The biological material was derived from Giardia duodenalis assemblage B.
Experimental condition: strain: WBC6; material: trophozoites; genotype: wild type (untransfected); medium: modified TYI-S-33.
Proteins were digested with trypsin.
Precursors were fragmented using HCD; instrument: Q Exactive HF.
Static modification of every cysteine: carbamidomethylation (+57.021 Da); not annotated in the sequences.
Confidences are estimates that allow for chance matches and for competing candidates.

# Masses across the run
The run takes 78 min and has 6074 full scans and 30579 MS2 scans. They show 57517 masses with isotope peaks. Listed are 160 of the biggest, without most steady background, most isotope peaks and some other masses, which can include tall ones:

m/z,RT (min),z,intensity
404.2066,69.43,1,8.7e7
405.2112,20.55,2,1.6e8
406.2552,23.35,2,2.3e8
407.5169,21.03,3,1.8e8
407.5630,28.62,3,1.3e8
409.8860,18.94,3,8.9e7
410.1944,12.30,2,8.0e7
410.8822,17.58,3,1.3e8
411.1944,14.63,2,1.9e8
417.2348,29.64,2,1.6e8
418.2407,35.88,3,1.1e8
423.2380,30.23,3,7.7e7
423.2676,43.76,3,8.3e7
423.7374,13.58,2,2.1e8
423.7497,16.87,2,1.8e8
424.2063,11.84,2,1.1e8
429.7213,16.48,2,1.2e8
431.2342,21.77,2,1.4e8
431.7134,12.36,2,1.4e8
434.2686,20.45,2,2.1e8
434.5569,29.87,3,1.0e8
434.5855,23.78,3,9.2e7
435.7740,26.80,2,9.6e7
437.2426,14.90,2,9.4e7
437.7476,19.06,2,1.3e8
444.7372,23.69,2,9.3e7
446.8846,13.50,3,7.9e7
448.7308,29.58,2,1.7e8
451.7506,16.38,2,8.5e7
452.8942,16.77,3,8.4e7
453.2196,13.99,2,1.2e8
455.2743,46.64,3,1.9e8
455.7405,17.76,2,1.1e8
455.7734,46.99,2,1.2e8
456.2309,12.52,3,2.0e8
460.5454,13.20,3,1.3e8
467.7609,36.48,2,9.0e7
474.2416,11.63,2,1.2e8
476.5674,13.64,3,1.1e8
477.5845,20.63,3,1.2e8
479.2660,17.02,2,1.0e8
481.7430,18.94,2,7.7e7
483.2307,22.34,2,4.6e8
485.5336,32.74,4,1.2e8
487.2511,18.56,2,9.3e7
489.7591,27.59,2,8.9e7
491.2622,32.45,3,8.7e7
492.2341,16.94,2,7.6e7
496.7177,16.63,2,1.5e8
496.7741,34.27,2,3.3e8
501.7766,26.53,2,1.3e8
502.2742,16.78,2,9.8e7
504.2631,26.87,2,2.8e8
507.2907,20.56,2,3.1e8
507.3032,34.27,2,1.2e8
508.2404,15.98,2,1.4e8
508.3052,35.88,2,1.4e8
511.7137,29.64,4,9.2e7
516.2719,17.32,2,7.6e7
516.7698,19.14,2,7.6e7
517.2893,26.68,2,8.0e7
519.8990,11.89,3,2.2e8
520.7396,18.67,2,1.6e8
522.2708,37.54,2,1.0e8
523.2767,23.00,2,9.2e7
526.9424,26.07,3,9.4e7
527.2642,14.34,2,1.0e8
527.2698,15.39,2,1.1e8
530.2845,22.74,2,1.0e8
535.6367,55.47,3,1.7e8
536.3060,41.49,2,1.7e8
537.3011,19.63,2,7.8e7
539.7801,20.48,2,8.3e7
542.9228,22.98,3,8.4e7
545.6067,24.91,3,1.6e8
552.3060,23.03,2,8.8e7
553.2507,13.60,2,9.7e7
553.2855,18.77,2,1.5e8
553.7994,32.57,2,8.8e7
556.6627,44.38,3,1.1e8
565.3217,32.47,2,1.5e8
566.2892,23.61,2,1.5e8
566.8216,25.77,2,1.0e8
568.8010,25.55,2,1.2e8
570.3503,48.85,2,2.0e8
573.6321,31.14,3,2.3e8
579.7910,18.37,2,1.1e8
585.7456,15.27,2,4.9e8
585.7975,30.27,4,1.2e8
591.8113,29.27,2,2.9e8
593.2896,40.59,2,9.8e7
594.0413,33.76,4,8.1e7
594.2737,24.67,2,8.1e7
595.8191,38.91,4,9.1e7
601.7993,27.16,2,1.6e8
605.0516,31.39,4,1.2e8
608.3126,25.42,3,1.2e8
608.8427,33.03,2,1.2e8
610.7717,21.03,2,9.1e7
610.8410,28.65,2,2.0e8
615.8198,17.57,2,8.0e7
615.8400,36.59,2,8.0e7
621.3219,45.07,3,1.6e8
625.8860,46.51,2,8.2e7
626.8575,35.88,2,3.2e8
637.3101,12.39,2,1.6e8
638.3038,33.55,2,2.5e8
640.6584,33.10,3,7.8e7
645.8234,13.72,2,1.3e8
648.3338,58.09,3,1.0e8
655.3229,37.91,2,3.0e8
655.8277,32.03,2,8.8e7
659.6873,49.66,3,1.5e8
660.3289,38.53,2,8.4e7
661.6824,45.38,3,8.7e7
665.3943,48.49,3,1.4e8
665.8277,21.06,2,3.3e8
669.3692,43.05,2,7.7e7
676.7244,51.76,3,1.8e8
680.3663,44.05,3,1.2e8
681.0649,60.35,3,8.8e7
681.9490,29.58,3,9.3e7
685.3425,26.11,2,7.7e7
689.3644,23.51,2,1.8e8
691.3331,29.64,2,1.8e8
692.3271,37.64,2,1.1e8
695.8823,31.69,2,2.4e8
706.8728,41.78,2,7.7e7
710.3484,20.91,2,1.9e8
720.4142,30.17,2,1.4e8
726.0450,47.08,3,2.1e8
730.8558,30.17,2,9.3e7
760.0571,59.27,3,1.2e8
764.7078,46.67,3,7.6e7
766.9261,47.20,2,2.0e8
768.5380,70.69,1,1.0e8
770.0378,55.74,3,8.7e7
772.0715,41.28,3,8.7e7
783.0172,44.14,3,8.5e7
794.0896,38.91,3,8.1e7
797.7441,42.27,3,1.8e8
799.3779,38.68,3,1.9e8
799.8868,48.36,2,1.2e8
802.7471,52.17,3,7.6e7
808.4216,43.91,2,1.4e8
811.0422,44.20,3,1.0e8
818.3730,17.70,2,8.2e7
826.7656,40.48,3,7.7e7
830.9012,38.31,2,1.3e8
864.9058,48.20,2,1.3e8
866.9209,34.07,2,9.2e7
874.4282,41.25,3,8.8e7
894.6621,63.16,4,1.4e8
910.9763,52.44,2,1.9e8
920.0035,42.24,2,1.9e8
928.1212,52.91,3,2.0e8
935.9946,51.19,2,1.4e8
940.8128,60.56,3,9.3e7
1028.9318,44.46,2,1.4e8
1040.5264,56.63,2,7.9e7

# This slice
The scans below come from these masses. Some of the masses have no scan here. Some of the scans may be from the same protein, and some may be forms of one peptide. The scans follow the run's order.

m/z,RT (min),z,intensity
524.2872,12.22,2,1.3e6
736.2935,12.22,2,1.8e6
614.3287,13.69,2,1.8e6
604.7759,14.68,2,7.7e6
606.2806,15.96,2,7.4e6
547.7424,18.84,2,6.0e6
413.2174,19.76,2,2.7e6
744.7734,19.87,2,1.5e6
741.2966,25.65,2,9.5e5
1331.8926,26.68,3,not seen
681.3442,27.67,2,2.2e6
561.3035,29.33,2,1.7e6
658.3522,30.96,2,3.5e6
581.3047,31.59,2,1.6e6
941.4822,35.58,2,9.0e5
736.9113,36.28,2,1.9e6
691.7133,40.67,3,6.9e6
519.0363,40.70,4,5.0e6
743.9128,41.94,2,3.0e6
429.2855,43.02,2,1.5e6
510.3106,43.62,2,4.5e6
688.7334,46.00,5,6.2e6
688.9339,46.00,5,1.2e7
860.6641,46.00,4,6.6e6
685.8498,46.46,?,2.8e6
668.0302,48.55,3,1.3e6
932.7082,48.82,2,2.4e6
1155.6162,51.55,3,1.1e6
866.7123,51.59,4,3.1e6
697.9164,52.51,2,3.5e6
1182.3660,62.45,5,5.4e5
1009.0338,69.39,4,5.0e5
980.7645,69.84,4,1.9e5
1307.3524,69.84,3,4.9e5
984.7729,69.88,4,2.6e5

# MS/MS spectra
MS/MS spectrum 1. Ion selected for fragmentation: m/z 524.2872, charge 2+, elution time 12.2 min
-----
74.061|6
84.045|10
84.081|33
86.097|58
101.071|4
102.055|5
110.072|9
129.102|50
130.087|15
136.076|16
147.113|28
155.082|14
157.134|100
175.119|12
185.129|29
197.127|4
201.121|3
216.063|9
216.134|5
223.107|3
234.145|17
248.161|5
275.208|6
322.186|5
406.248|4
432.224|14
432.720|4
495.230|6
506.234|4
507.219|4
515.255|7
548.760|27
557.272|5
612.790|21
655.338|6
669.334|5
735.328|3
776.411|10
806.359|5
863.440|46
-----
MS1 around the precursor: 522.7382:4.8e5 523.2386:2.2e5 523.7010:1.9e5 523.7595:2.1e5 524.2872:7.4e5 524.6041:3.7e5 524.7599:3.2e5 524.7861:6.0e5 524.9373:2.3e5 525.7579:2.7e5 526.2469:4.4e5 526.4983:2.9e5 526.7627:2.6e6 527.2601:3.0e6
Proposed peptide: AISGGNAAMKK
Conf.: 0.90
Annotated peaks: 84.081 = immonium K-NH3, 86.097 = immonium L/I, 129.102 = y(1)-H2O, 130.087 = y(1)-NH3, 147.113 = y(1), 157.134 = a(2), 185.129 = b(2), 201.121 = int. IS, 275.208 = y(2), 406.248 = y(3), 432.224 = y(9)²⁺, 776.411 = y(8), 863.440 = y(9)

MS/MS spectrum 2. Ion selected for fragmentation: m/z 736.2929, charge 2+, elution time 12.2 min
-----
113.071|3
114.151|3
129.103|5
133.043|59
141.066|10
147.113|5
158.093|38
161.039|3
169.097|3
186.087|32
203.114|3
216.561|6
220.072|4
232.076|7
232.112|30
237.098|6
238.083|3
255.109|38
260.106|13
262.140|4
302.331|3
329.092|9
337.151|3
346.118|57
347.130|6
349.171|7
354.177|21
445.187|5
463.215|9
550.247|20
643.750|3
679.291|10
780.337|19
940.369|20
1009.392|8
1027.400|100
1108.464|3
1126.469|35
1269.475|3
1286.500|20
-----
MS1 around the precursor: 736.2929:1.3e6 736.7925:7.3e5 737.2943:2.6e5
Proposed peptide: NACVSCTESNSDK
Conf.: 0.99
Annotated peaks: 129.103 = y(1)-H2O, 133.043 = immonium C(cam), 147.113 = y(1), 158.093 = a(2), 186.087 = b(2), 232.076 = int. AC, 232.112 = int. CV-CO, 260.106 = int. CV, 262.140 = y(2), 329.092 = b(3)-NH3, 346.118 = b(3), 349.171 = y(3), 445.187 = b(4), 463.215 = y(4), 550.247 = y(5), 643.750 = y(11)²⁺, 679.291 = y(6), 780.337 = y(7), 940.369 = y(8), 1009.392 = y(9)-H2O, 1027.400 = y(9), 1108.464 = y(10)-H2O, 1126.469 = y(10), 1269.475 = y(11)-NH3, 1286.500 = y(11)

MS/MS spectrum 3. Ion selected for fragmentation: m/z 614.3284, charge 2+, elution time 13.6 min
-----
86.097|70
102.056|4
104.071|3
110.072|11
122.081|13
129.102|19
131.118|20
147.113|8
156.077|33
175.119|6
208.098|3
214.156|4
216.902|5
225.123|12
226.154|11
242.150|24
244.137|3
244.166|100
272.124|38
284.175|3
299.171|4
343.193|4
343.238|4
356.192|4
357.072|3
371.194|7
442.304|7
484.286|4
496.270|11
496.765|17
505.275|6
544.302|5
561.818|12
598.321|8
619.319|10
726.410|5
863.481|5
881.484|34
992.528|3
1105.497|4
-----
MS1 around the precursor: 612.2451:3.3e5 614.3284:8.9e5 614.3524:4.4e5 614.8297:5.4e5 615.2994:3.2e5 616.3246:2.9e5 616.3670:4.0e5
Proposed peptide: no confident match

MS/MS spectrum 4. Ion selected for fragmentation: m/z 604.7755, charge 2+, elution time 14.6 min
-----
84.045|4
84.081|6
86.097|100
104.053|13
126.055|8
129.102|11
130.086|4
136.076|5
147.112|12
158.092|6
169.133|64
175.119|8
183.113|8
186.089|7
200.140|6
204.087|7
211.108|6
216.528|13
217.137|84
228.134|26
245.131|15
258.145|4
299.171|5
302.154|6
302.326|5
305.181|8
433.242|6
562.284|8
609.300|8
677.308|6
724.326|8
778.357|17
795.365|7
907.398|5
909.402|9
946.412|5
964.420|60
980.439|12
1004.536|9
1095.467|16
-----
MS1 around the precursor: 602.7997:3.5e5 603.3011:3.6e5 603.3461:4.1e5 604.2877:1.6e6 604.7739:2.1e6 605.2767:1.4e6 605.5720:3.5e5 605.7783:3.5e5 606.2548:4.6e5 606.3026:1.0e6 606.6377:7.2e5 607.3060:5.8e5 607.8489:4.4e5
Proposed peptide: IMGETDEQSAK
Conf.: 0.99
Annotated peaks: 84.045 = immonium E-H2O, 84.081 = immonium K-NH3, 86.097 = immonium L/I, 104.053 = immonium M, 129.102 = y(1)-H2O, 130.086 = y(1)-NH3, 147.112 = y(1), 200.140 = y(2)-H2O, 217.137 = a(2), 245.131 = b(2), 302.154 = b(3), 305.181 = y(3), 433.242 = y(4), 562.284 = y(5), 677.308 = y(6), 778.357 = y(7), 907.398 = y(8), 946.412 = y(9)-H2O, 964.420 = y(9), 1095.467 = y(10)
Likely interfering peptide: INANADNGYQK/2 at m/z 604.29, with 228.134 = b(2), 299.171 = b(3), 609.300 = y(5), 724.326 = y(6), 795.365 = y(7), 909.402 = y(8), 980.439 = y(9)

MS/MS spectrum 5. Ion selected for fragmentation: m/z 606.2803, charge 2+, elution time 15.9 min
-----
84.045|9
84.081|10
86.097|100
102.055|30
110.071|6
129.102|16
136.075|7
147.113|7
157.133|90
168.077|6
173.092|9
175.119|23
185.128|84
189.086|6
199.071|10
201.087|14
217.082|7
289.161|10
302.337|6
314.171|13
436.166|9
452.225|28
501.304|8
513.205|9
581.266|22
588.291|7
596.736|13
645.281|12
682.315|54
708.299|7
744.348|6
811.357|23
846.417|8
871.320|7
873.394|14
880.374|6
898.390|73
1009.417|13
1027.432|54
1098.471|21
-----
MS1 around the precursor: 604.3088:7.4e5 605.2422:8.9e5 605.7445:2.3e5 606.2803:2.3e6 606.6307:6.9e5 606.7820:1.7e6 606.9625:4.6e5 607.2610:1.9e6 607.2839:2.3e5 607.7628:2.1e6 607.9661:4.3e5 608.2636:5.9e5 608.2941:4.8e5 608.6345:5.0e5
Proposed peptide: LAESETEYNR
Conf.: 0.99
Annotated peaks: 84.045 = immonium E-H2O, 86.097 = immonium L/I, 102.055 = immonium E, 136.075 = immonium Y, 157.133 = a(2), 173.092 = int. AE-CO, 175.119 = y(1), 185.128 = b(2), 189.086 = int. ES-CO, 199.071 = int. ES-H2O, 201.087 = int. AE, 217.082 = int. ES, 289.161 = y(2), 314.171 = b(3), 452.225 = y(3), 581.266 = y(4), 682.315 = y(5), 811.357 = y(6), 880.374 = y(7)-H2O, 898.390 = y(7), 1009.417 = y(8)-H2O, 1027.432 = y(8), 1098.471 = y(9)
Likely interfering peptide: TREEEVEVESEPEKK/3 at m/z 606.63, with 147.113 = y(1), 501.304 = y(4), 645.281 = b(5), 744.348 = b(6), 846.417 = y(7), 873.394 = b(7)

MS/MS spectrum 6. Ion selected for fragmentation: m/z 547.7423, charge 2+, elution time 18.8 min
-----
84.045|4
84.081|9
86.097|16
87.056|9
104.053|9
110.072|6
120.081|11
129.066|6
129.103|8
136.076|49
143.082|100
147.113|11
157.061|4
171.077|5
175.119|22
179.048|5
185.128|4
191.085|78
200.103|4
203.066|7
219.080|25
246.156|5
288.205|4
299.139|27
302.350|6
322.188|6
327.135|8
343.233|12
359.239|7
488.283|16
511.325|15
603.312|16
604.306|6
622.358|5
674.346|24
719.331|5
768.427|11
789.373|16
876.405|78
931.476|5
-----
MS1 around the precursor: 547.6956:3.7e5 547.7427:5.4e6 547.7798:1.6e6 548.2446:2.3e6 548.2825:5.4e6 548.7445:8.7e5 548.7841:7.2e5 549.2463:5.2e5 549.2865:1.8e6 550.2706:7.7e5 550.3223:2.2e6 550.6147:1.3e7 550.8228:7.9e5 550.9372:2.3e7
Proposed peptide: SMSDADEIAR
Conf.: 0.99
Annotated peaks: 84.045 = immonium E-H2O, 86.097 = immonium L/I, 104.053 = immonium M, 175.119 = y(1), 185.128 = int. IA, 191.085 = a(2), 203.066 = int. SD, 219.080 = b(2), 246.156 = y(2), 359.239 = y(3), 488.283 = y(4), 603.312 = y(5), 674.346 = y(6), 789.373 = y(7), 876.405 = y(8)

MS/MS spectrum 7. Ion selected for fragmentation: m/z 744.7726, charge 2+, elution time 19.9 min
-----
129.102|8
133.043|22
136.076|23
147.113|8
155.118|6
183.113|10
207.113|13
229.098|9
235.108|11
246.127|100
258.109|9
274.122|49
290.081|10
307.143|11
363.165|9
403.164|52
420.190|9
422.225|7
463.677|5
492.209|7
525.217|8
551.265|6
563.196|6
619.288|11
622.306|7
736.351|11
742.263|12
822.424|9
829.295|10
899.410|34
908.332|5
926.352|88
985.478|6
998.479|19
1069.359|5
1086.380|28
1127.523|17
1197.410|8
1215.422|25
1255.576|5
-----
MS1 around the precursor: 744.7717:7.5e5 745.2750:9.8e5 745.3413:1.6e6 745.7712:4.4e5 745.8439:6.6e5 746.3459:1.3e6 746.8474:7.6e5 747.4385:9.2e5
Proposed peptide: CLECPSGCSMCK
Conf.: 0.99
Annotated peaks: 129.102 = y(1)-H2O, 133.043 = a(1), 147.113 = y(1), 246.127 = a(2), 274.122 = b(2), 290.081 = int. EC, 307.143 = y(2), 403.164 = b(3), 463.677 = y(8)²⁺, 525.217 = y(4), 563.196 = b(4), 742.263 = y(6), 829.295 = y(7), 908.332 = y(8)-H2O, 926.352 = y(8), 1069.359 = y(9)-NH3, 1086.380 = y(9), 1197.410 = y(10)-H2O, 1215.422 = y(10)
Likely interfering peptide: YAQEVYNAESSTK/2 at m/z 745.34, with 235.108 = b(2), 363.165 = b(3), 422.225 = y(4), 492.209 = b(4), 551.265 = y(5), 622.306 = y(6), 736.351 = y(7), 899.410 = y(8), 998.479 = y(9), 1127.523 = y(10), 1255.576 = y(11)

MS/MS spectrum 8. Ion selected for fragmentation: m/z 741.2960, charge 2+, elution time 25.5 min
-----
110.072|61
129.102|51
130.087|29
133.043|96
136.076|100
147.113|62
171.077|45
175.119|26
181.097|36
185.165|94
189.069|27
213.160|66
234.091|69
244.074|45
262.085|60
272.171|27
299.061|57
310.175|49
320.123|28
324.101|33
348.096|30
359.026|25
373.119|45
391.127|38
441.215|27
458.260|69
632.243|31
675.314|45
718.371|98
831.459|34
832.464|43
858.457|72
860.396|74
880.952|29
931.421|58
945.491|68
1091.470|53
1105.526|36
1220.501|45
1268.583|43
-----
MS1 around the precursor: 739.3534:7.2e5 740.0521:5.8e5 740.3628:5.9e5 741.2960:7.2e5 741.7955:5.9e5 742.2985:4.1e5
Proposed peptide: CTECAGQSFMYK
Conf.: 0.99
Annotated peaks: 129.102 = y(1)-H2O, 130.087 = y(1)-NH3, 133.043 = a(1), 136.076 = immonium Y, 147.113 = y(1), 234.091 = a(2), 244.074 = b(2)-H2O, 262.085 = b(2), 310.175 = y(2), 373.119 = b(3)-H2O, 391.127 = b(3), 441.215 = y(3), 675.314 = y(5), 860.396 = y(7), 1091.470 = y(9), 1220.501 = y(10)

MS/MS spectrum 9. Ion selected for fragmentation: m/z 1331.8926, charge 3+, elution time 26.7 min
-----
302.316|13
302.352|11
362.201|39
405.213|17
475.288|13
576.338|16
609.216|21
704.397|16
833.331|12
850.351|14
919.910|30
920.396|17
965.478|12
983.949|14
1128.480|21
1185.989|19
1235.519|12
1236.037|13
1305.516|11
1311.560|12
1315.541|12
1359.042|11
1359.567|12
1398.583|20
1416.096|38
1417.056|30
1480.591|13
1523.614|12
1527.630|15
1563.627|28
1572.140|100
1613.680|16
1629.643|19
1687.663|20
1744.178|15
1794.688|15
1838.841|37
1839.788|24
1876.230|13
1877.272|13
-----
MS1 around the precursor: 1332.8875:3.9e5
Proposed peptide: LQYTNDDPSQGGSCVDECKPQSGASGCETCGATIGGTK at M+1
Conf.: 0.98
Annotated peaks: 362.201 = y(4), 405.213 = b(3), 475.288 = y(5), 576.338 = y(6), 704.397 = y(8), 833.331 = b(7)-NH3, 850.351 = b(7), 919.910 = y(19)²⁺, 965.478 = y(10), 983.949 = y(20)²⁺, 1128.480 = y(22)²⁺, 1185.989 = y(23)²⁺, 1235.519 = y(24)²⁺, 1311.560 = y(13), 1315.541 = y(25)²⁺, 1359.042 = y(26)²⁺, 1398.583 = y(14), 1416.096 = y(28)²⁺, 1523.614 = b(14), 1563.627 = y(31)-NH3²⁺, 1572.140 = y(31)²⁺, 1613.680 = y(17), 1629.643 = y(32)²⁺, 1744.178 = y(34)²⁺, 1794.688 = y(35)²⁺, 1876.230 = y(36)²⁺

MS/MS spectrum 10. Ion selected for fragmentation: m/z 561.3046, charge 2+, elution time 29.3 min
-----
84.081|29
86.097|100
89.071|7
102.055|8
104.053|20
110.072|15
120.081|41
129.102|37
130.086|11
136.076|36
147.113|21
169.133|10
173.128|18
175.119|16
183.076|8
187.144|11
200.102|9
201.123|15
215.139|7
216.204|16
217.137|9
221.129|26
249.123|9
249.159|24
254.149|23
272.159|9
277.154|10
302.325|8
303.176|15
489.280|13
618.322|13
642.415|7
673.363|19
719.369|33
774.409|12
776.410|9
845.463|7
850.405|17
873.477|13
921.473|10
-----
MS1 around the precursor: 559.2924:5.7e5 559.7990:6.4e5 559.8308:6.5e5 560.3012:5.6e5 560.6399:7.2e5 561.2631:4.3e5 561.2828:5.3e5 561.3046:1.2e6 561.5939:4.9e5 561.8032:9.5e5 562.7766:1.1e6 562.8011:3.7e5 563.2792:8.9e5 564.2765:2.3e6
Proposed peptide: VTFTGVVDQR
Conf.: 0.90
Annotated peaks: 120.081 = immonium F, 173.128 = a(2), 175.119 = y(1), 201.123 = b(2), 303.176 = y(2), 673.363 = y(6), 774.409 = y(7), 921.473 = y(8)

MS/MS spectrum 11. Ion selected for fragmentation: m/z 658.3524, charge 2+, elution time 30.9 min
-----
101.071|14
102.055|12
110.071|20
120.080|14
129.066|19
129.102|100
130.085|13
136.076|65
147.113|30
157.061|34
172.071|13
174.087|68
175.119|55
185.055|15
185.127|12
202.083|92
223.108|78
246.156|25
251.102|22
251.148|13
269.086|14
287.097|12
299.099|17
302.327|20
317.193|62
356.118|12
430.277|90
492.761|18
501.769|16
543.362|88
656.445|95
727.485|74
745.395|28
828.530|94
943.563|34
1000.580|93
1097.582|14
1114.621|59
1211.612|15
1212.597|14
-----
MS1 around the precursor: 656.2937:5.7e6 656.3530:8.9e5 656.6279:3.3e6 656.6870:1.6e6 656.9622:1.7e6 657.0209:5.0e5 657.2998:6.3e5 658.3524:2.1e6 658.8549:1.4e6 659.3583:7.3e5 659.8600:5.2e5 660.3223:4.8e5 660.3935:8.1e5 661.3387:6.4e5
Proposed peptide: NSNGDTALIIAAR
Conf.: 0.99
Annotated peaks: 172.071 = int. NG, 174.087 = a(2), 175.119 = y(1), 185.055 = b(2)-NH3, 185.127 = int. AL, 202.083 = b(2), 246.156 = y(2), 287.097 = int. NGD, 299.099 = b(3)-NH3, 317.193 = y(3), 356.118 = b(4)-NH3, 430.277 = y(4), 543.362 = y(5), 656.445 = y(6), 727.485 = y(7), 828.530 = y(8), 943.563 = y(9), 1000.580 = y(10), 1114.621 = y(11)

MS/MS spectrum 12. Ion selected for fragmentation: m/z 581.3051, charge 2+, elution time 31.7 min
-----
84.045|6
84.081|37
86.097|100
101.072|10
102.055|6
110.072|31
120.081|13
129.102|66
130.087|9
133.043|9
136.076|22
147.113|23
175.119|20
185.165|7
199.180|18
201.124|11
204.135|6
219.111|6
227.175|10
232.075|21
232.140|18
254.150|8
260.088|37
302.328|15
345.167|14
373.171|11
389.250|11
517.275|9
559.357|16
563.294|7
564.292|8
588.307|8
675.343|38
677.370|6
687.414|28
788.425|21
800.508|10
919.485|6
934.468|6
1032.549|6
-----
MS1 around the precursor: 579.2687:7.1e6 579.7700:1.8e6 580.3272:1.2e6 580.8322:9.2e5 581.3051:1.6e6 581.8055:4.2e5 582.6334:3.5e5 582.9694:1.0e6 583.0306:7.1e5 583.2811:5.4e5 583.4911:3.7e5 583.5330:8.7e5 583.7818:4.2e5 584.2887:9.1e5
Proposed peptide: GGSCIQGILTR
Conf.: 0.95
Annotated peaks: 84.045 = immonium Q-NH3, 86.097 = immonium L/I, 101.072 = immonium Q, 133.043 = immonium C(cam), 175.119 = y(1), 389.250 = y(3), 559.357 = y(5), 687.414 = y(6)
Likely interfering peptide: SGDILSAGLDGR/2 at m/z 580.80, with 232.140 = y(2), 260.088 = b(3), 373.171 = b(4), 517.275 = y(5), 588.307 = y(6), 675.343 = y(7), 788.425 = y(8)

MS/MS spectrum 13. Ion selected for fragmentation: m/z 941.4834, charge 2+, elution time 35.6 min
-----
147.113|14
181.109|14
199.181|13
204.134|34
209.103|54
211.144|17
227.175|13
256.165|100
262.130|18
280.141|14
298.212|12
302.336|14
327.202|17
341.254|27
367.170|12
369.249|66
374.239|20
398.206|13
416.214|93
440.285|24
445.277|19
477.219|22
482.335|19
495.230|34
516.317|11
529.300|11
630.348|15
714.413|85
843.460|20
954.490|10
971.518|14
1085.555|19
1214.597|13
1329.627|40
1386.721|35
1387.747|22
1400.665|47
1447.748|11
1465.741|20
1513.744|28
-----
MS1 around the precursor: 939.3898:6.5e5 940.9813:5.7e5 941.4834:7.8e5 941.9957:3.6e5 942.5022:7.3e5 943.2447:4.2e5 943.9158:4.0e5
Proposed peptide: HAASQPTGGPFTVTLPDGK at M+1
Conf.: 0.99
Annotated peaks: 147.113 = y(1), 181.109 = a(2), 204.134 = y(2), 209.103 = b(2), 262.130 = b(3)-H2O, 280.141 = b(3), 367.170 = b(4), 398.206 = y(4)-H2O, 416.214 = y(4), 477.219 = b(5)-H2O, 495.230 = b(5), 529.300 = y(5), 630.348 = y(6), 1386.721 = y(14), 1465.741 = b(15)

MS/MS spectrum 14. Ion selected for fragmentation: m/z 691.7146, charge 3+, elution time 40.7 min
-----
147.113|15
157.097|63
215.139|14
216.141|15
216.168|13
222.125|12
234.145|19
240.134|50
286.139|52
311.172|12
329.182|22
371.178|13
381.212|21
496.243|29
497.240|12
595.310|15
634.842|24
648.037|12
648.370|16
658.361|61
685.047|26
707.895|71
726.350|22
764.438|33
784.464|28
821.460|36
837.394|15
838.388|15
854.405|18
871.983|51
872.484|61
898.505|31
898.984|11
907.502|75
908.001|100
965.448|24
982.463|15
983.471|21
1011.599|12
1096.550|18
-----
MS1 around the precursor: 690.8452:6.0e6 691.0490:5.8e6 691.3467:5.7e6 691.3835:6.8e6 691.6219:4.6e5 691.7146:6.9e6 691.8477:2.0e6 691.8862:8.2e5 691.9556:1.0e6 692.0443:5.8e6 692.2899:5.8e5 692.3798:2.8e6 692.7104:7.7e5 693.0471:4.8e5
Proposed peptide: KLGLNYVEIEHLQQFNK
Conf.: 0.60
Annotated peaks: 147.113 = y(1)
Likely interfering peptide: GVEIQQMVDFSK/2 at m/z 690.84, with 157.097 = b(2), 234.145 = y(2), 286.139 = b(3), 381.212 = y(3), 496.243 = y(4), 595.310 = y(5), 726.350 = y(6), 854.405 = y(7), 982.463 = y(8)

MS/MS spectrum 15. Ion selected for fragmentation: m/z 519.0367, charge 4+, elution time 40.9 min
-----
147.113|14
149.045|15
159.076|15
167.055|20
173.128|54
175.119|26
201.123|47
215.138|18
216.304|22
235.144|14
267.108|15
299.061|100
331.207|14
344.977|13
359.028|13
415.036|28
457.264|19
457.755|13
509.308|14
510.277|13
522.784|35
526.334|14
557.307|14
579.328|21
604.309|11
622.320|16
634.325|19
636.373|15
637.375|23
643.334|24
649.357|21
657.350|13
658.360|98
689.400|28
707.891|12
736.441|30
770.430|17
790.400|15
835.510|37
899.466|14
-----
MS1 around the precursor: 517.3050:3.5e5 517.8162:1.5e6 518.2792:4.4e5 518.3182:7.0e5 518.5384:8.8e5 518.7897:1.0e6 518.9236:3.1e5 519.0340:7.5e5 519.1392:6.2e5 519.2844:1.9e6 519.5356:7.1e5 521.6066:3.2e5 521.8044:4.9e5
Proposed peptide: KLGLNYVEIEHLQQFNK
Conf.: 0.90
Annotated peaks: 147.113 = y(1), 457.755 = y(7)²⁺, 509.308 = b(5)-NH3, 526.334 = b(5), 634.325 = y(10)-H2O²⁺, 643.334 = y(10)²⁺, 689.400 = b(6)

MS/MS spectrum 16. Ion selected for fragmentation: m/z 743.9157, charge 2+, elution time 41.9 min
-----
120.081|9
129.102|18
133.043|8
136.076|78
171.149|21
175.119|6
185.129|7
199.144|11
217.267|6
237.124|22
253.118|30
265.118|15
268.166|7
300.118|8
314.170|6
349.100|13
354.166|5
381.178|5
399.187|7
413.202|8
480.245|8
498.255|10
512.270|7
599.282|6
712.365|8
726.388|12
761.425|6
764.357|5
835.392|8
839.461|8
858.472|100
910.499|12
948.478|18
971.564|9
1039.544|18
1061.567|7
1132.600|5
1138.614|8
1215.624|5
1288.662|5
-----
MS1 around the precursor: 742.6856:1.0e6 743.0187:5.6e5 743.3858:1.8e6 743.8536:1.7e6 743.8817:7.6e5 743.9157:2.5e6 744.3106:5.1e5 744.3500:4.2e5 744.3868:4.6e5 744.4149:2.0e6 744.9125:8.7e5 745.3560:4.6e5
Proposed peptide: VVDTTIPPFQELK
Conf.: 0.90
Annotated peaks: 120.081 = immonium F, 129.102 = y(1)-H2O, 171.149 = a(2), 199.144 = b(2), 314.170 = b(3), 498.255 = b(5)-H2O, 599.282 = int. PPFQE, 712.365 = int. PPFQEL, 761.425 = y(6), 858.472 = y(7), 971.564 = y(8), 1288.662 = y(11)

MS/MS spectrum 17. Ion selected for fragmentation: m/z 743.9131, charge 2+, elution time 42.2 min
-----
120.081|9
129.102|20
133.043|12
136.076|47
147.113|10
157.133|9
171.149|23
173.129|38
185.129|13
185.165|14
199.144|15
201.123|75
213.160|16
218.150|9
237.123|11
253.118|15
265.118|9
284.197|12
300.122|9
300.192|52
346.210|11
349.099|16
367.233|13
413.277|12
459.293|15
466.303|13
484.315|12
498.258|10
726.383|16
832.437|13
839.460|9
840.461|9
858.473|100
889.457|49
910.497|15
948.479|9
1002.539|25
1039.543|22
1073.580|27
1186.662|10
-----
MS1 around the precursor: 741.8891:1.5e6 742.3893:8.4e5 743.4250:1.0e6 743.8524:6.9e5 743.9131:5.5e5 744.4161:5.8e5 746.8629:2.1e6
Proposed peptide: VVDTTIPPFQELK
Conf.: 0.90
Annotated peaks: 120.081 = immonium F, 129.102 = y(1)-H2O, 147.113 = y(1), 171.149 = a(2), 199.144 = b(2), 498.258 = b(5)-H2O, 840.461 = y(7)-H2O, 858.473 = y(7)

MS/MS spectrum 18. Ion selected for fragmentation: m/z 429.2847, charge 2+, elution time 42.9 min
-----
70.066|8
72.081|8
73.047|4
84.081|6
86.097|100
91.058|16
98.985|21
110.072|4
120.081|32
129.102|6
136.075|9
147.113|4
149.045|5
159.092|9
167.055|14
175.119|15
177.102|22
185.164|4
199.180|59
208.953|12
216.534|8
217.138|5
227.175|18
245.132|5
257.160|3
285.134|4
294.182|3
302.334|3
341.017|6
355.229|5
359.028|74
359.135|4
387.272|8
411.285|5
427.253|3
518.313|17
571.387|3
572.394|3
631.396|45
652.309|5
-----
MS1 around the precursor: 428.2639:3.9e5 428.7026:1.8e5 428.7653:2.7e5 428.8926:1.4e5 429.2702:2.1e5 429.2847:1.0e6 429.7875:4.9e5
Proposed peptide: LIIMLVR
Conf.: 0.99
Annotated peaks: 72.081 = immonium V, 86.097 = immonium L/I, 175.119 = y(1), 199.180 = a(2), 217.138 = int. IM-CO, 227.175 = b(2), 245.132 = int. IM, 257.160 = y(2)-NH3, 387.272 = y(3), 518.313 = y(4), 631.396 = y(5)

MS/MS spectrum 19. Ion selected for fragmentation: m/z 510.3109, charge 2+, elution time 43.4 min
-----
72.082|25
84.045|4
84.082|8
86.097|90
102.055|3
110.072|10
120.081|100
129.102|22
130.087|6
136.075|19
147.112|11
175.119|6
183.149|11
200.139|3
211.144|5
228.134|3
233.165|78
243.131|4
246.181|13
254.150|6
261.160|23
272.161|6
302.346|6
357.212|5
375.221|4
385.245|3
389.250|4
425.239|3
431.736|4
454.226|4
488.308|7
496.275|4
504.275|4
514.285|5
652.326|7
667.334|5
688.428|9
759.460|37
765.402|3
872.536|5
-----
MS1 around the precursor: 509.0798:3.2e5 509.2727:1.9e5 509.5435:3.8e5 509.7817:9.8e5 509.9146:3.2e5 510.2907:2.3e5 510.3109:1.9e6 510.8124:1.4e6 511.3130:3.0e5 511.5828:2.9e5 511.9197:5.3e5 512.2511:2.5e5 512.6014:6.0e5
Proposed peptide: FLASILEVK
Conf.: 0.99
Annotated peaks: 72.082 = immonium V, 84.045 = immonium E-H2O, 84.082 = immonium K-NH3, 86.097 = immonium L/I, 102.055 = immonium E, 120.081 = immonium F, 129.102 = y(1)-H2O, 130.087 = y(1)-NH3, 147.112 = y(1), 233.165 = a(2), 246.181 = y(2), 254.150 = int. LAS-H2O, 261.160 = b(2), 272.161 = int. LAS, 357.212 = y(3)-H2O, 375.221 = y(3), 385.245 = int. LASI, 488.308 = y(4), 688.428 = y(6), 759.460 = y(7), 872.536 = y(8)

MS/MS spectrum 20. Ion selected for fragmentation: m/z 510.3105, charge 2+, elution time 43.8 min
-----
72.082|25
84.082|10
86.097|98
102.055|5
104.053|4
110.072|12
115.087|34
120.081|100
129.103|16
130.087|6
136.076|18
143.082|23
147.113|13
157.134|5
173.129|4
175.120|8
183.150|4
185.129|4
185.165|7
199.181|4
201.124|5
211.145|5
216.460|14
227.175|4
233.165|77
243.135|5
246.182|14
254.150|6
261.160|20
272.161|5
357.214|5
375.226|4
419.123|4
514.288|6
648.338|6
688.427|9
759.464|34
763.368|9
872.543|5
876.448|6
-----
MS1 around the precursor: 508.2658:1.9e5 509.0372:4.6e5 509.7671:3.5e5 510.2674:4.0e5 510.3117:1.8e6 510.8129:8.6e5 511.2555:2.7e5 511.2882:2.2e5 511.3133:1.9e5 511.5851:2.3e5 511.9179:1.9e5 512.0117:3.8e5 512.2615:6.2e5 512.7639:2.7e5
The same precursor as scan 19 and at about the same time. Recurring here: scan 19's b(2), y(1), y(2), y(3), y(6), y(7) and y(8).
Proposed peptide: FLASILEVK
Conf.: 0.99
Annotated peaks: 72.082 = immonium V, 84.082 = immonium K-NH3, 86.097 = immonium L/I, 102.055 = immonium E, 120.081 = immonium F, 129.103 = y(1)-H2O, 130.087 = y(1)-NH3, 147.113 = y(1), 157.134 = int. LA-CO, 173.129 = int. SI-CO, 185.129 = int. LA, 199.181 = int. IL-CO, 201.124 = int. SI, 227.175 = int. IL, 233.165 = a(2), 243.135 = int. LE, 246.182 = y(2), 254.150 = int. LAS-H2O, 261.160 = b(2), 272.161 = int. LAS, 357.214 = y(3)-H2O, 375.226 = y(3), 688.427 = y(6), 759.464 = y(7), 872.543 = y(8)

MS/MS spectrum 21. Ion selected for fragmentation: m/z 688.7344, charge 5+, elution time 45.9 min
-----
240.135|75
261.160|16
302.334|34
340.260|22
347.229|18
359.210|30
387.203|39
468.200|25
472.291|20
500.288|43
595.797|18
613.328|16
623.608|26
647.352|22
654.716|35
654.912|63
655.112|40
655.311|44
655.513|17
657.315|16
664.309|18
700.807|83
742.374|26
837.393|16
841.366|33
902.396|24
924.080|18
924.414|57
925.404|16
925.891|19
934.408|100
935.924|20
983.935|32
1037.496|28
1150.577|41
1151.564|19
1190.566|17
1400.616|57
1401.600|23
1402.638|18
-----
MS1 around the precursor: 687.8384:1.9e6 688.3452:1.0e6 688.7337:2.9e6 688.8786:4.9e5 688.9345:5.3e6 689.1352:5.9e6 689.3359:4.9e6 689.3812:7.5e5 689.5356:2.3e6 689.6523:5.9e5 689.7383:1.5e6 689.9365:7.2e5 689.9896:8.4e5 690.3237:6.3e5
Proposed peptide: GIPAAFLFNKDGELVWSGHPASNECEEHLSK
Conf.: 0.90
Annotated peaks: 240.135 = int. PAA, 347.229 = y(3), 387.203 = int. PAAF, 468.200 = int. WSGH, 500.288 = int. PAAFL, 613.328 = y(5), 647.352 = int. PAAFLF, 654.716 = y(29)⁵⁺, 654.912 = y(29)⁵⁺ M+1, 655.112 = y(29)⁵⁺ M+2, 655.311 = y(29)⁵⁺ M+3, 700.807 = y(12)²⁺, 742.374 = y(6), 841.366 = y(15)²⁺, 902.396 = y(7), 924.080 = y(24)³⁺, 924.414 = y(24)³⁺ M+1, 925.404 = y(16)-H2O²⁺, 925.891 = y(16)-NH3²⁺, 934.408 = y(16)²⁺, 983.935 = y(17)²⁺, 1400.616 = y(12)

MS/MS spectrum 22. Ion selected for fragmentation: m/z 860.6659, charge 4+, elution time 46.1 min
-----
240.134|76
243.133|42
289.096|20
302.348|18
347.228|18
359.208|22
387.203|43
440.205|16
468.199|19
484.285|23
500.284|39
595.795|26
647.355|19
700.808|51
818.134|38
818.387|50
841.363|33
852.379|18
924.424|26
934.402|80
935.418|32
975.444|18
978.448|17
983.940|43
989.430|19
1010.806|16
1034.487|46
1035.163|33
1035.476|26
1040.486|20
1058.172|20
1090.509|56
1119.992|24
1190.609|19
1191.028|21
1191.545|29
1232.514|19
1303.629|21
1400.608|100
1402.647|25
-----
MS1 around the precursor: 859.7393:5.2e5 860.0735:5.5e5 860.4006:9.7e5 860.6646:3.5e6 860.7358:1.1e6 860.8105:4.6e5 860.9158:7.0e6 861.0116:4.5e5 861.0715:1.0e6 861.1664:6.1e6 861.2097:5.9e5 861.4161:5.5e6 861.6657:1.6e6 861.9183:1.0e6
The same neutral mass as scan 21, at another charge and at about the same time. Shared peaks include scan 21's y(3), y(12), y(12)²⁺, y(15)²⁺, y(16)²⁺ and y(17)²⁺.
Proposed peptide: GIPAAFLFNKDGELVWSGHPASNECEEHLSK
Conf.: 0.90
Annotated peaks: 240.134 = int. PAA, 243.133 = int. EL, 347.228 = y(3), 387.203 = int. PAAF, 468.199 = int. WSGH, 484.285 = y(4), 500.284 = int. PAAFL, 647.355 = int. PAAFLF, 700.808 = y(12)²⁺, 818.134 = y(29)⁴⁺, 818.387 = y(29)⁴⁺ M+1, 841.363 = y(15)²⁺, 934.402 = y(16)²⁺, 983.940 = y(17)²⁺, 1010.806 = y(26)³⁺, 1034.487 = y(27)³⁺, 1040.486 = y(18)²⁺, 1058.172 = y(28)³⁺, 1090.509 = y(29)³⁺, 1191.028 = y(21)²⁺, 1232.514 = y(10), 1400.608 = y(12)

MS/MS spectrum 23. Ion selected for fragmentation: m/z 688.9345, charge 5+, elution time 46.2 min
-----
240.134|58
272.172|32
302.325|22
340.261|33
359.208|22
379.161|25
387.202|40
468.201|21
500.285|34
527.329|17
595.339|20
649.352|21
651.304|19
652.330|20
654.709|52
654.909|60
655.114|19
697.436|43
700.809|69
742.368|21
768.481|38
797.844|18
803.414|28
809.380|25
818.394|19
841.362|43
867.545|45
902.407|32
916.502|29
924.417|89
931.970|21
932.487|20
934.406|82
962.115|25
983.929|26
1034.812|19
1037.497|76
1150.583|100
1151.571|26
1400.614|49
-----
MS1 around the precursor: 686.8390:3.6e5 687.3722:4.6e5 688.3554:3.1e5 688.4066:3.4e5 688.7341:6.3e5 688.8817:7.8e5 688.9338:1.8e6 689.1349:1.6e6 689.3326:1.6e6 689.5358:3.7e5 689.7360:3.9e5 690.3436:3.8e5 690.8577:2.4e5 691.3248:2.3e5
Proposed peptide: GIPAAFLFNKDGELVWSGHPASNECEEHLSK at M+1
Conf.: 0.55
Close rivals: GIPAAFLFN[Deamidated]KDGELVWSGHPASNECEEHLSK (confidence 0.05)
Deamidation and a 13C precursor both add about 1 Da.
Annotated peaks, assuming the first: 240.134 = int. PAA, 387.202 = int. PAAF, 468.201 = int. WSGH, 500.285 = int. PAAFL, 654.709 = y(29)⁵⁺, 654.909 = y(29)⁵⁺ M+1, 655.114 = y(29)⁵⁺ M+2, 700.809 = y(12)²⁺, 742.368 = y(6), 797.844 = y(14)²⁺, 841.362 = y(15)²⁺, 902.407 = y(7), 934.406 = y(16)²⁺, 983.929 = y(17)²⁺, 1400.614 = y(12)

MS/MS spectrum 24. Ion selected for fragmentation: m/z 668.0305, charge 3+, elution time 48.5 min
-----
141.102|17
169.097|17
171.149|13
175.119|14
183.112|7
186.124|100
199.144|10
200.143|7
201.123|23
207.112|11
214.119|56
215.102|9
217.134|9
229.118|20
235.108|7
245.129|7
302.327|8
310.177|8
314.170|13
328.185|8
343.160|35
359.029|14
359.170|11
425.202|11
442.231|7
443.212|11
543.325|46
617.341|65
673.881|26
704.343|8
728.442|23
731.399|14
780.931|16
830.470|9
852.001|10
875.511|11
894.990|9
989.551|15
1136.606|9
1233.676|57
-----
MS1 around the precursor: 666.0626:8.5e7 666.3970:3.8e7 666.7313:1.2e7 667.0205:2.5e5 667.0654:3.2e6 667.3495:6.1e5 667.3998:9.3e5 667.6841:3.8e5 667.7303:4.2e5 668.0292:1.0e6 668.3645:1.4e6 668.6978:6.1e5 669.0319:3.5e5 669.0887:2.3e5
Proposed peptide: NVEVVDLPFNFGKPGITR
Conf.: 0.99
Annotated peaks: 171.149 = int. VV-CO, 175.119 = y(1), 186.124 = a(2), 199.144 = int. VV, 201.123 = int. VE-CO, 214.119 = b(2), 215.102 = int. VD, 217.134 = int. PF-CO, 229.118 = int. VE, 245.129 = int. PF, 310.177 = int. VEV-H2O, 314.170 = int. VVD, 328.185 = int. VEV, 343.160 = b(3), 359.170 = int. PFN, 425.202 = b(4)-NH3, 442.231 = b(4), 443.212 = int. EVVD, 543.325 = y(5), 617.341 = y(11)²⁺, 673.881 = y(12)²⁺, 728.442 = y(7), 731.399 = y(13)²⁺, 780.931 = y(14)²⁺, 830.470 = y(15)²⁺, 875.511 = y(8), 894.990 = y(16)²⁺, 989.551 = y(9), 1233.676 = y(11)

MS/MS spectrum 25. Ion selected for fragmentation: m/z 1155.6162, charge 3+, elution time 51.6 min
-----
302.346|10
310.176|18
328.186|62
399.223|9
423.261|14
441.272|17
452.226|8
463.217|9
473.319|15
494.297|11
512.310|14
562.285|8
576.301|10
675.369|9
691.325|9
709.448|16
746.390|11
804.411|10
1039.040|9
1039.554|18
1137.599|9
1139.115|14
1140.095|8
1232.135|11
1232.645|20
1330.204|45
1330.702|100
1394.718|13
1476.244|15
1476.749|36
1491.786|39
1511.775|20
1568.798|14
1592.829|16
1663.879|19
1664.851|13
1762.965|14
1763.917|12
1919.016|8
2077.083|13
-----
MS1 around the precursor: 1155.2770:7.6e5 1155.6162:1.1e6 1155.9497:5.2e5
Proposed peptide: EVVIAYEPVWSIGTGVVATPEQAEEVHVGLRK at M+2
Conf.: 0.99
Annotated peaks: 310.176 = b(3)-H2O, 328.186 = b(3), 423.261 = b(4)-H2O, 441.272 = b(4), 473.319 = y(4), 494.297 = b(5)-H2O, 512.310 = b(5), 675.369 = b(6), 709.448 = y(6), 746.390 = y(13)²⁺, 804.411 = b(7), 1039.040 = y(20)²⁺, 1139.115 = y(22)²⁺, 1232.135 = y(23)²⁺, 1232.645 = y(23)²⁺ M+1, 1330.204 = y(25)²⁺, 1330.702 = y(25)²⁺ M+1, 1394.718 = y(12), 1476.244 = y(27)²⁺, 1476.749 = y(27)²⁺ M+1, 1491.786 = y(13), 1511.775 = y(28)²⁺, 1592.829 = y(14), 1663.879 = y(15), 1762.965 = y(16), 1919.016 = y(18), 2077.083 = y(20)

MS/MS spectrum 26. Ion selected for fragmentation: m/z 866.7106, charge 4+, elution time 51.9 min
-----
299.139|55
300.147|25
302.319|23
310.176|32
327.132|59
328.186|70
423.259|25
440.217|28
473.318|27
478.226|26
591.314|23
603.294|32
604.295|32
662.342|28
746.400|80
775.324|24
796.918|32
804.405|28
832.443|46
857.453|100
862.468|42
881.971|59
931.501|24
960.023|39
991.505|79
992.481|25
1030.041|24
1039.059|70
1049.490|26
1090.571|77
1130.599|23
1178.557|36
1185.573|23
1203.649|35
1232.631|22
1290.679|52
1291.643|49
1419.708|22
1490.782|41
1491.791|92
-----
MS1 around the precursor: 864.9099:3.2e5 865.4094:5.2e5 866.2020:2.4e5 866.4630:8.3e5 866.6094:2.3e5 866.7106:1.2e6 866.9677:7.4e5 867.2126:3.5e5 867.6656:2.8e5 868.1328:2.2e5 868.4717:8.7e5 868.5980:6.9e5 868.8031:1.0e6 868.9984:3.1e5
Proposed peptide: EVVIAYEPVWSIGTGVVATPEQAEEVHVGLRK at M+1
Conf.: 0.90
Annotated peaks: 310.176 = b(3)-H2O, 328.186 = b(3), 423.259 = b(4)-H2O, 473.318 = y(4), 746.400 = y(13)²⁺, 796.918 = y(14)²⁺, 804.405 = b(7), 832.443 = y(15)²⁺, 881.971 = y(16)²⁺, 931.501 = y(17)²⁺, 960.023 = y(18)²⁺, 1030.041 = y(20)-H2O²⁺, 1039.059 = y(20)²⁺, 1130.599 = y(22)-NH3²⁺, 1491.791 = y(13)

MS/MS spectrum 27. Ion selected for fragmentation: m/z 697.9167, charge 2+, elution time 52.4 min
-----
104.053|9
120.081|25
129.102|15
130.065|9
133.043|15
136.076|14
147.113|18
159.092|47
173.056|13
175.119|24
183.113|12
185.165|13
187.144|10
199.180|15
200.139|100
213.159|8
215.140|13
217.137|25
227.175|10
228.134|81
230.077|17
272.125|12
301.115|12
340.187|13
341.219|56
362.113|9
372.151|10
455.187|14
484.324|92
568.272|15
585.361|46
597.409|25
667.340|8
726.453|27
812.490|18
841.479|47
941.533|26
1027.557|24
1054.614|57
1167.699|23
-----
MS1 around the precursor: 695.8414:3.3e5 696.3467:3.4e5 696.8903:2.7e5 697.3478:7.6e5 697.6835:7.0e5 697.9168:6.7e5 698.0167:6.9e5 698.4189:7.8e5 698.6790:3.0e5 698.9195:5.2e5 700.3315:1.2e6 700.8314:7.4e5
Proposed peptide: NLILENLPELVK
Conf.: 0.99
Annotated peaks: 129.102 = y(1)-H2O, 147.113 = y(1), 185.165 = int. LV-CO, 199.180 = int. LI-CO, 200.139 = a(2), 213.159 = int. LV, 227.175 = int. LI, 228.134 = b(2), 340.187 = int. LPE, 341.219 = b(3), 585.361 = y(5), 812.490 = y(7), 941.533 = y(8), 1054.614 = y(9), 1167.699 = y(10)

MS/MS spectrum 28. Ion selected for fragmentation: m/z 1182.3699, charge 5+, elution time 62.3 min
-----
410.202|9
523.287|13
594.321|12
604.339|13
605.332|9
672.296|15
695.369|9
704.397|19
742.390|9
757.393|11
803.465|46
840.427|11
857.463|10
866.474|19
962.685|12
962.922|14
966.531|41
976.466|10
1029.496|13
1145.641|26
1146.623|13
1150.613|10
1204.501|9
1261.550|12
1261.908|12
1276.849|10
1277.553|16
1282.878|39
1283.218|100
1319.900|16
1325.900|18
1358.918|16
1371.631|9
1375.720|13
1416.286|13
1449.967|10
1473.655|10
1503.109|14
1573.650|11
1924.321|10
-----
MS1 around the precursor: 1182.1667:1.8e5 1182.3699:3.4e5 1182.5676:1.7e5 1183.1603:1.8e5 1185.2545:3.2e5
Proposed peptide: not identified

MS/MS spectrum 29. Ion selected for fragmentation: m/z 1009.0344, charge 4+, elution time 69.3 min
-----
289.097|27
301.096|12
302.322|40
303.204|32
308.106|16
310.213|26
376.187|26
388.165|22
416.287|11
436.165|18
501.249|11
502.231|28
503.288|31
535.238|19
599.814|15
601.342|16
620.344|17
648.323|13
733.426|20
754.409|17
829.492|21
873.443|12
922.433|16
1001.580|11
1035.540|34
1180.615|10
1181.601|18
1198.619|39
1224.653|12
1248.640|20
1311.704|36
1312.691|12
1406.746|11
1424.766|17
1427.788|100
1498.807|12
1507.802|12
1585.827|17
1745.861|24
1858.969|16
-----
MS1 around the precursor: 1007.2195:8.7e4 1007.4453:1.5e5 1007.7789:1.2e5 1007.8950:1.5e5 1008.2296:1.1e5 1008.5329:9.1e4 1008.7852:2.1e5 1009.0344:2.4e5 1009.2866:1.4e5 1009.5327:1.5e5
Proposed peptide: LQQHILSNTYILTLFCQVICSAPSTEAIHYLIVGK at M+2
Conf.: 0.90
Annotated peaks: 289.097 = int. CQ, 303.204 = y(3), 308.106 = int. FC, 388.165 = int. CQV, 416.287 = y(4), 436.165 = int. FCQ, 501.249 = int. CQVI, 599.814 = b(10)²⁺, 620.344 = b(5), 733.426 = b(6), 754.409 = b(13)-H2O²⁺, 829.492 = y(7), 873.443 = y(16)²⁺, 1035.540 = b(9), 1180.615 = b(10)-H2O, 1181.601 = b(10)-NH3, 1198.619 = b(10), 1311.704 = b(11), 1424.766 = b(12), 1427.788 = y(13), 1498.807 = y(14), 1507.802 = b(13)-H2O, 1585.827 = y(15), 1745.861 = y(16), 1858.969 = y(17)

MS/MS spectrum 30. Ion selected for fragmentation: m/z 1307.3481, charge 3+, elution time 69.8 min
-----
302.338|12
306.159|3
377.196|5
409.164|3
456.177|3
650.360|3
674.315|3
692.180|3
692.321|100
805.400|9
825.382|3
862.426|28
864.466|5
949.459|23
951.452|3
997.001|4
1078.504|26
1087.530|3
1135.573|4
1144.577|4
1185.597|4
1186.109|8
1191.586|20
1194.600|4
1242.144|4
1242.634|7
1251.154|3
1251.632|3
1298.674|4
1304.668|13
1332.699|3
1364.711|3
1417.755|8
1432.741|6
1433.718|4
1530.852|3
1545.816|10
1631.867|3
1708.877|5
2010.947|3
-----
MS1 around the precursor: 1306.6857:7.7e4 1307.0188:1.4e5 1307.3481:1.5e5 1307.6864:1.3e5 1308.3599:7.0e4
Proposed peptide: TIGIQHTLGPDGEIIYGSSAYLTLLLLESGIPSMAMR at M+2
Conf.: 0.99
Annotated peaks: 306.159 = y(2), 377.196 = y(3), 650.360 = b(6), 674.315 = y(6)-H2O, 692.321 = y(6), 805.400 = y(7), 862.426 = y(8), 864.466 = y(16)-NH3²⁺, 949.459 = y(9), 997.001 = b(20)-H2O²⁺, 1078.504 = y(10), 1087.530 = b(21)²⁺, 1135.573 = b(22)-NH3²⁺, 1185.597 = b(23)-H2O²⁺, 1186.109 = b(23)-NH3²⁺, 1191.586 = y(11), 1194.600 = b(23)²⁺, 1242.144 = b(24)-H2O²⁺, 1242.634 = b(24)-NH3²⁺, 1251.154 = b(24)²⁺, 1298.674 = b(25)-H2O²⁺, 1304.668 = y(12), 1364.711 = y(25)²⁺, 1417.755 = y(13), 1432.741 = b(14), 1530.852 = y(14), 1545.816 = b(15), 1631.867 = y(15), 1708.877 = b(16)

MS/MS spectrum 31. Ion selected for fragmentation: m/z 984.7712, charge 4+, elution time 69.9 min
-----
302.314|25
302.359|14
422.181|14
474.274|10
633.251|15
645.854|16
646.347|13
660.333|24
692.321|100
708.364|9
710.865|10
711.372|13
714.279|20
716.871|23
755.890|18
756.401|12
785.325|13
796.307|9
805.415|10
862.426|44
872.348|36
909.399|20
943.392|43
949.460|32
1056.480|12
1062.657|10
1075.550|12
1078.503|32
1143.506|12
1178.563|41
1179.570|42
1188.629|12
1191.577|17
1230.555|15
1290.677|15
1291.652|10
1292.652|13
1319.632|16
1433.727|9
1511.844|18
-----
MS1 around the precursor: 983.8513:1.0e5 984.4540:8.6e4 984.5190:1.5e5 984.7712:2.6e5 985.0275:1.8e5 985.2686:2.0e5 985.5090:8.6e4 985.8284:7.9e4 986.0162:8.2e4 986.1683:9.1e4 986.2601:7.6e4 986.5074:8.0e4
Proposed peptide: no reliable match

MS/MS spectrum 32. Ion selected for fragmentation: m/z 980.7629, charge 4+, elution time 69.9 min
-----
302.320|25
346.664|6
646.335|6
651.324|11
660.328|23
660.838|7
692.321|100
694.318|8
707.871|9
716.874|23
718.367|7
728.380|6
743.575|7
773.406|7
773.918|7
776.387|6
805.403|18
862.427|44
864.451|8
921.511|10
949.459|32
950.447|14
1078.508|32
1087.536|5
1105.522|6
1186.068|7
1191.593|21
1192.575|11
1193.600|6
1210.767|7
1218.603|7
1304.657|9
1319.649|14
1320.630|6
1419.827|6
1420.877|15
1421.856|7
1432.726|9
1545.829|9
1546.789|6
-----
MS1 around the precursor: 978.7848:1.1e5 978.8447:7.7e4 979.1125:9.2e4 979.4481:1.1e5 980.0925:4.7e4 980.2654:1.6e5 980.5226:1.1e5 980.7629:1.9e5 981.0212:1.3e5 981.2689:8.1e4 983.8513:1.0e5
Proposed peptide: TIGIQHTLGPDGEIIYGSSAYLTLLLLESGIPSMAMR at M+2
Conf.: 0.90
Annotated peaks: 346.664 = y(6)²⁺, 651.324 = b(13)-H2O²⁺, 660.328 = b(13)²⁺, 692.321 = y(6), 707.871 = b(14)-H2O²⁺, 716.874 = b(14)²⁺, 773.406 = b(15)²⁺, 805.403 = y(7), 862.427 = y(8), 921.511 = b(9), 949.459 = y(9), 1078.508 = y(10), 1087.536 = b(21)²⁺, 1191.593 = y(11), 1304.657 = y(12), 1319.649 = b(13), 1432.726 = b(14), 1545.829 = b(15)

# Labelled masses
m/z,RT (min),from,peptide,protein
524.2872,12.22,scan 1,AISGGNAAMKK,Uncharacterized protein (A0A132NUR8)
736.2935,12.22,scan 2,NACVSCTESNSDK,-
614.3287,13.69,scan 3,no label,-
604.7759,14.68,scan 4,IMGETDEQSAK,-
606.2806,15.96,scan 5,LAESETEYNR,-
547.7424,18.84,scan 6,SMSDADEIAR,-
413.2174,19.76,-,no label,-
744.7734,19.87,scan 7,CLECPSGCSMCK,-
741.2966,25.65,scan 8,CTECAGQSFMYK,-
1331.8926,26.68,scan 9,LQYTNDDPSQGGSCVDECKPQSGASGCETCGATIGGTK at M+1,-
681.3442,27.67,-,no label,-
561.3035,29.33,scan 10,VTFTGVVDQR,-
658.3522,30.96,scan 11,NSNGDTALIIAAR,-
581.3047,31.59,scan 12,GGSCIQGILTR,-
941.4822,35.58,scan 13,HAASQPTGGPFTVTLPDGK at M+1,-
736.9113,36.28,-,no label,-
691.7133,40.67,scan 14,KLGLNYVEIEHLQQFNK (uncertain),-
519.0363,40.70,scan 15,KLGLNYVEIEHLQQFNK,-
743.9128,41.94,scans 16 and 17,VVDTTIPPFQELK,Uncharacterized protein (A0A132NUR8)
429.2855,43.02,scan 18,LIIMLVR,Uncharacterized protein (A0A132NUR8)
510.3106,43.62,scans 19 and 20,FLASILEVK,Uncharacterized protein (A0A132NUR8)
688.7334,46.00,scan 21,GIPAAFLFNKDGELVWSGHPASNECEEHLSK,-
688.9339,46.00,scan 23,GIPAAFLFNKDGELVWSGHPASNECEEHLSK at M+1 (uncertain),-
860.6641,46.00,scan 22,GIPAAFLFNKDGELVWSGHPASNECEEHLSK,-
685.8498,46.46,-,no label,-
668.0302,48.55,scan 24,NVEVVDLPFNFGKPGITR,-
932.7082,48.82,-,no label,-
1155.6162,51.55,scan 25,EVVIAYEPVWSIGTGVVATPEQAEEVHVGLRK at M+2,-
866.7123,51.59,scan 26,EVVIAYEPVWSIGTGVVATPEQAEEVHVGLRK at M+1,-
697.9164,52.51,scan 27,NLILENLPELVK,Uncharacterized protein (A0A132NUR8)
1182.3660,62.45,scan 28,no label,-
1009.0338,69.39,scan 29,LQQHILSNTYILTLFCQVICSAPSTEAIHYLIVGK at M+2,Uncharacterized protein (A0A132NUR8)
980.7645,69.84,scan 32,TIGIQHTLGPDGEIIYGSSAYLTLLLLESGIPSMAMR at M+2,Uncharacterized protein (A0A132NUR8)
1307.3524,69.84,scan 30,TIGIQHTLGPDGEIIYGSSAYLTLLLLESGIPSMAMR at M+2,Uncharacterized protein (A0A132NUR8)
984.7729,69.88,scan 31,no label,-

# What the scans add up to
- Scans 1, 16, 17, 18, 19, 20, 27, 29, 30 and 32: 7 peptides of Uncharacterized protein (QR46_2173, A0A132NUR8). These scans cover residues 166-172, 180-214, 271-282, 480-527, 627-639 and 650-658 of its 664 residues.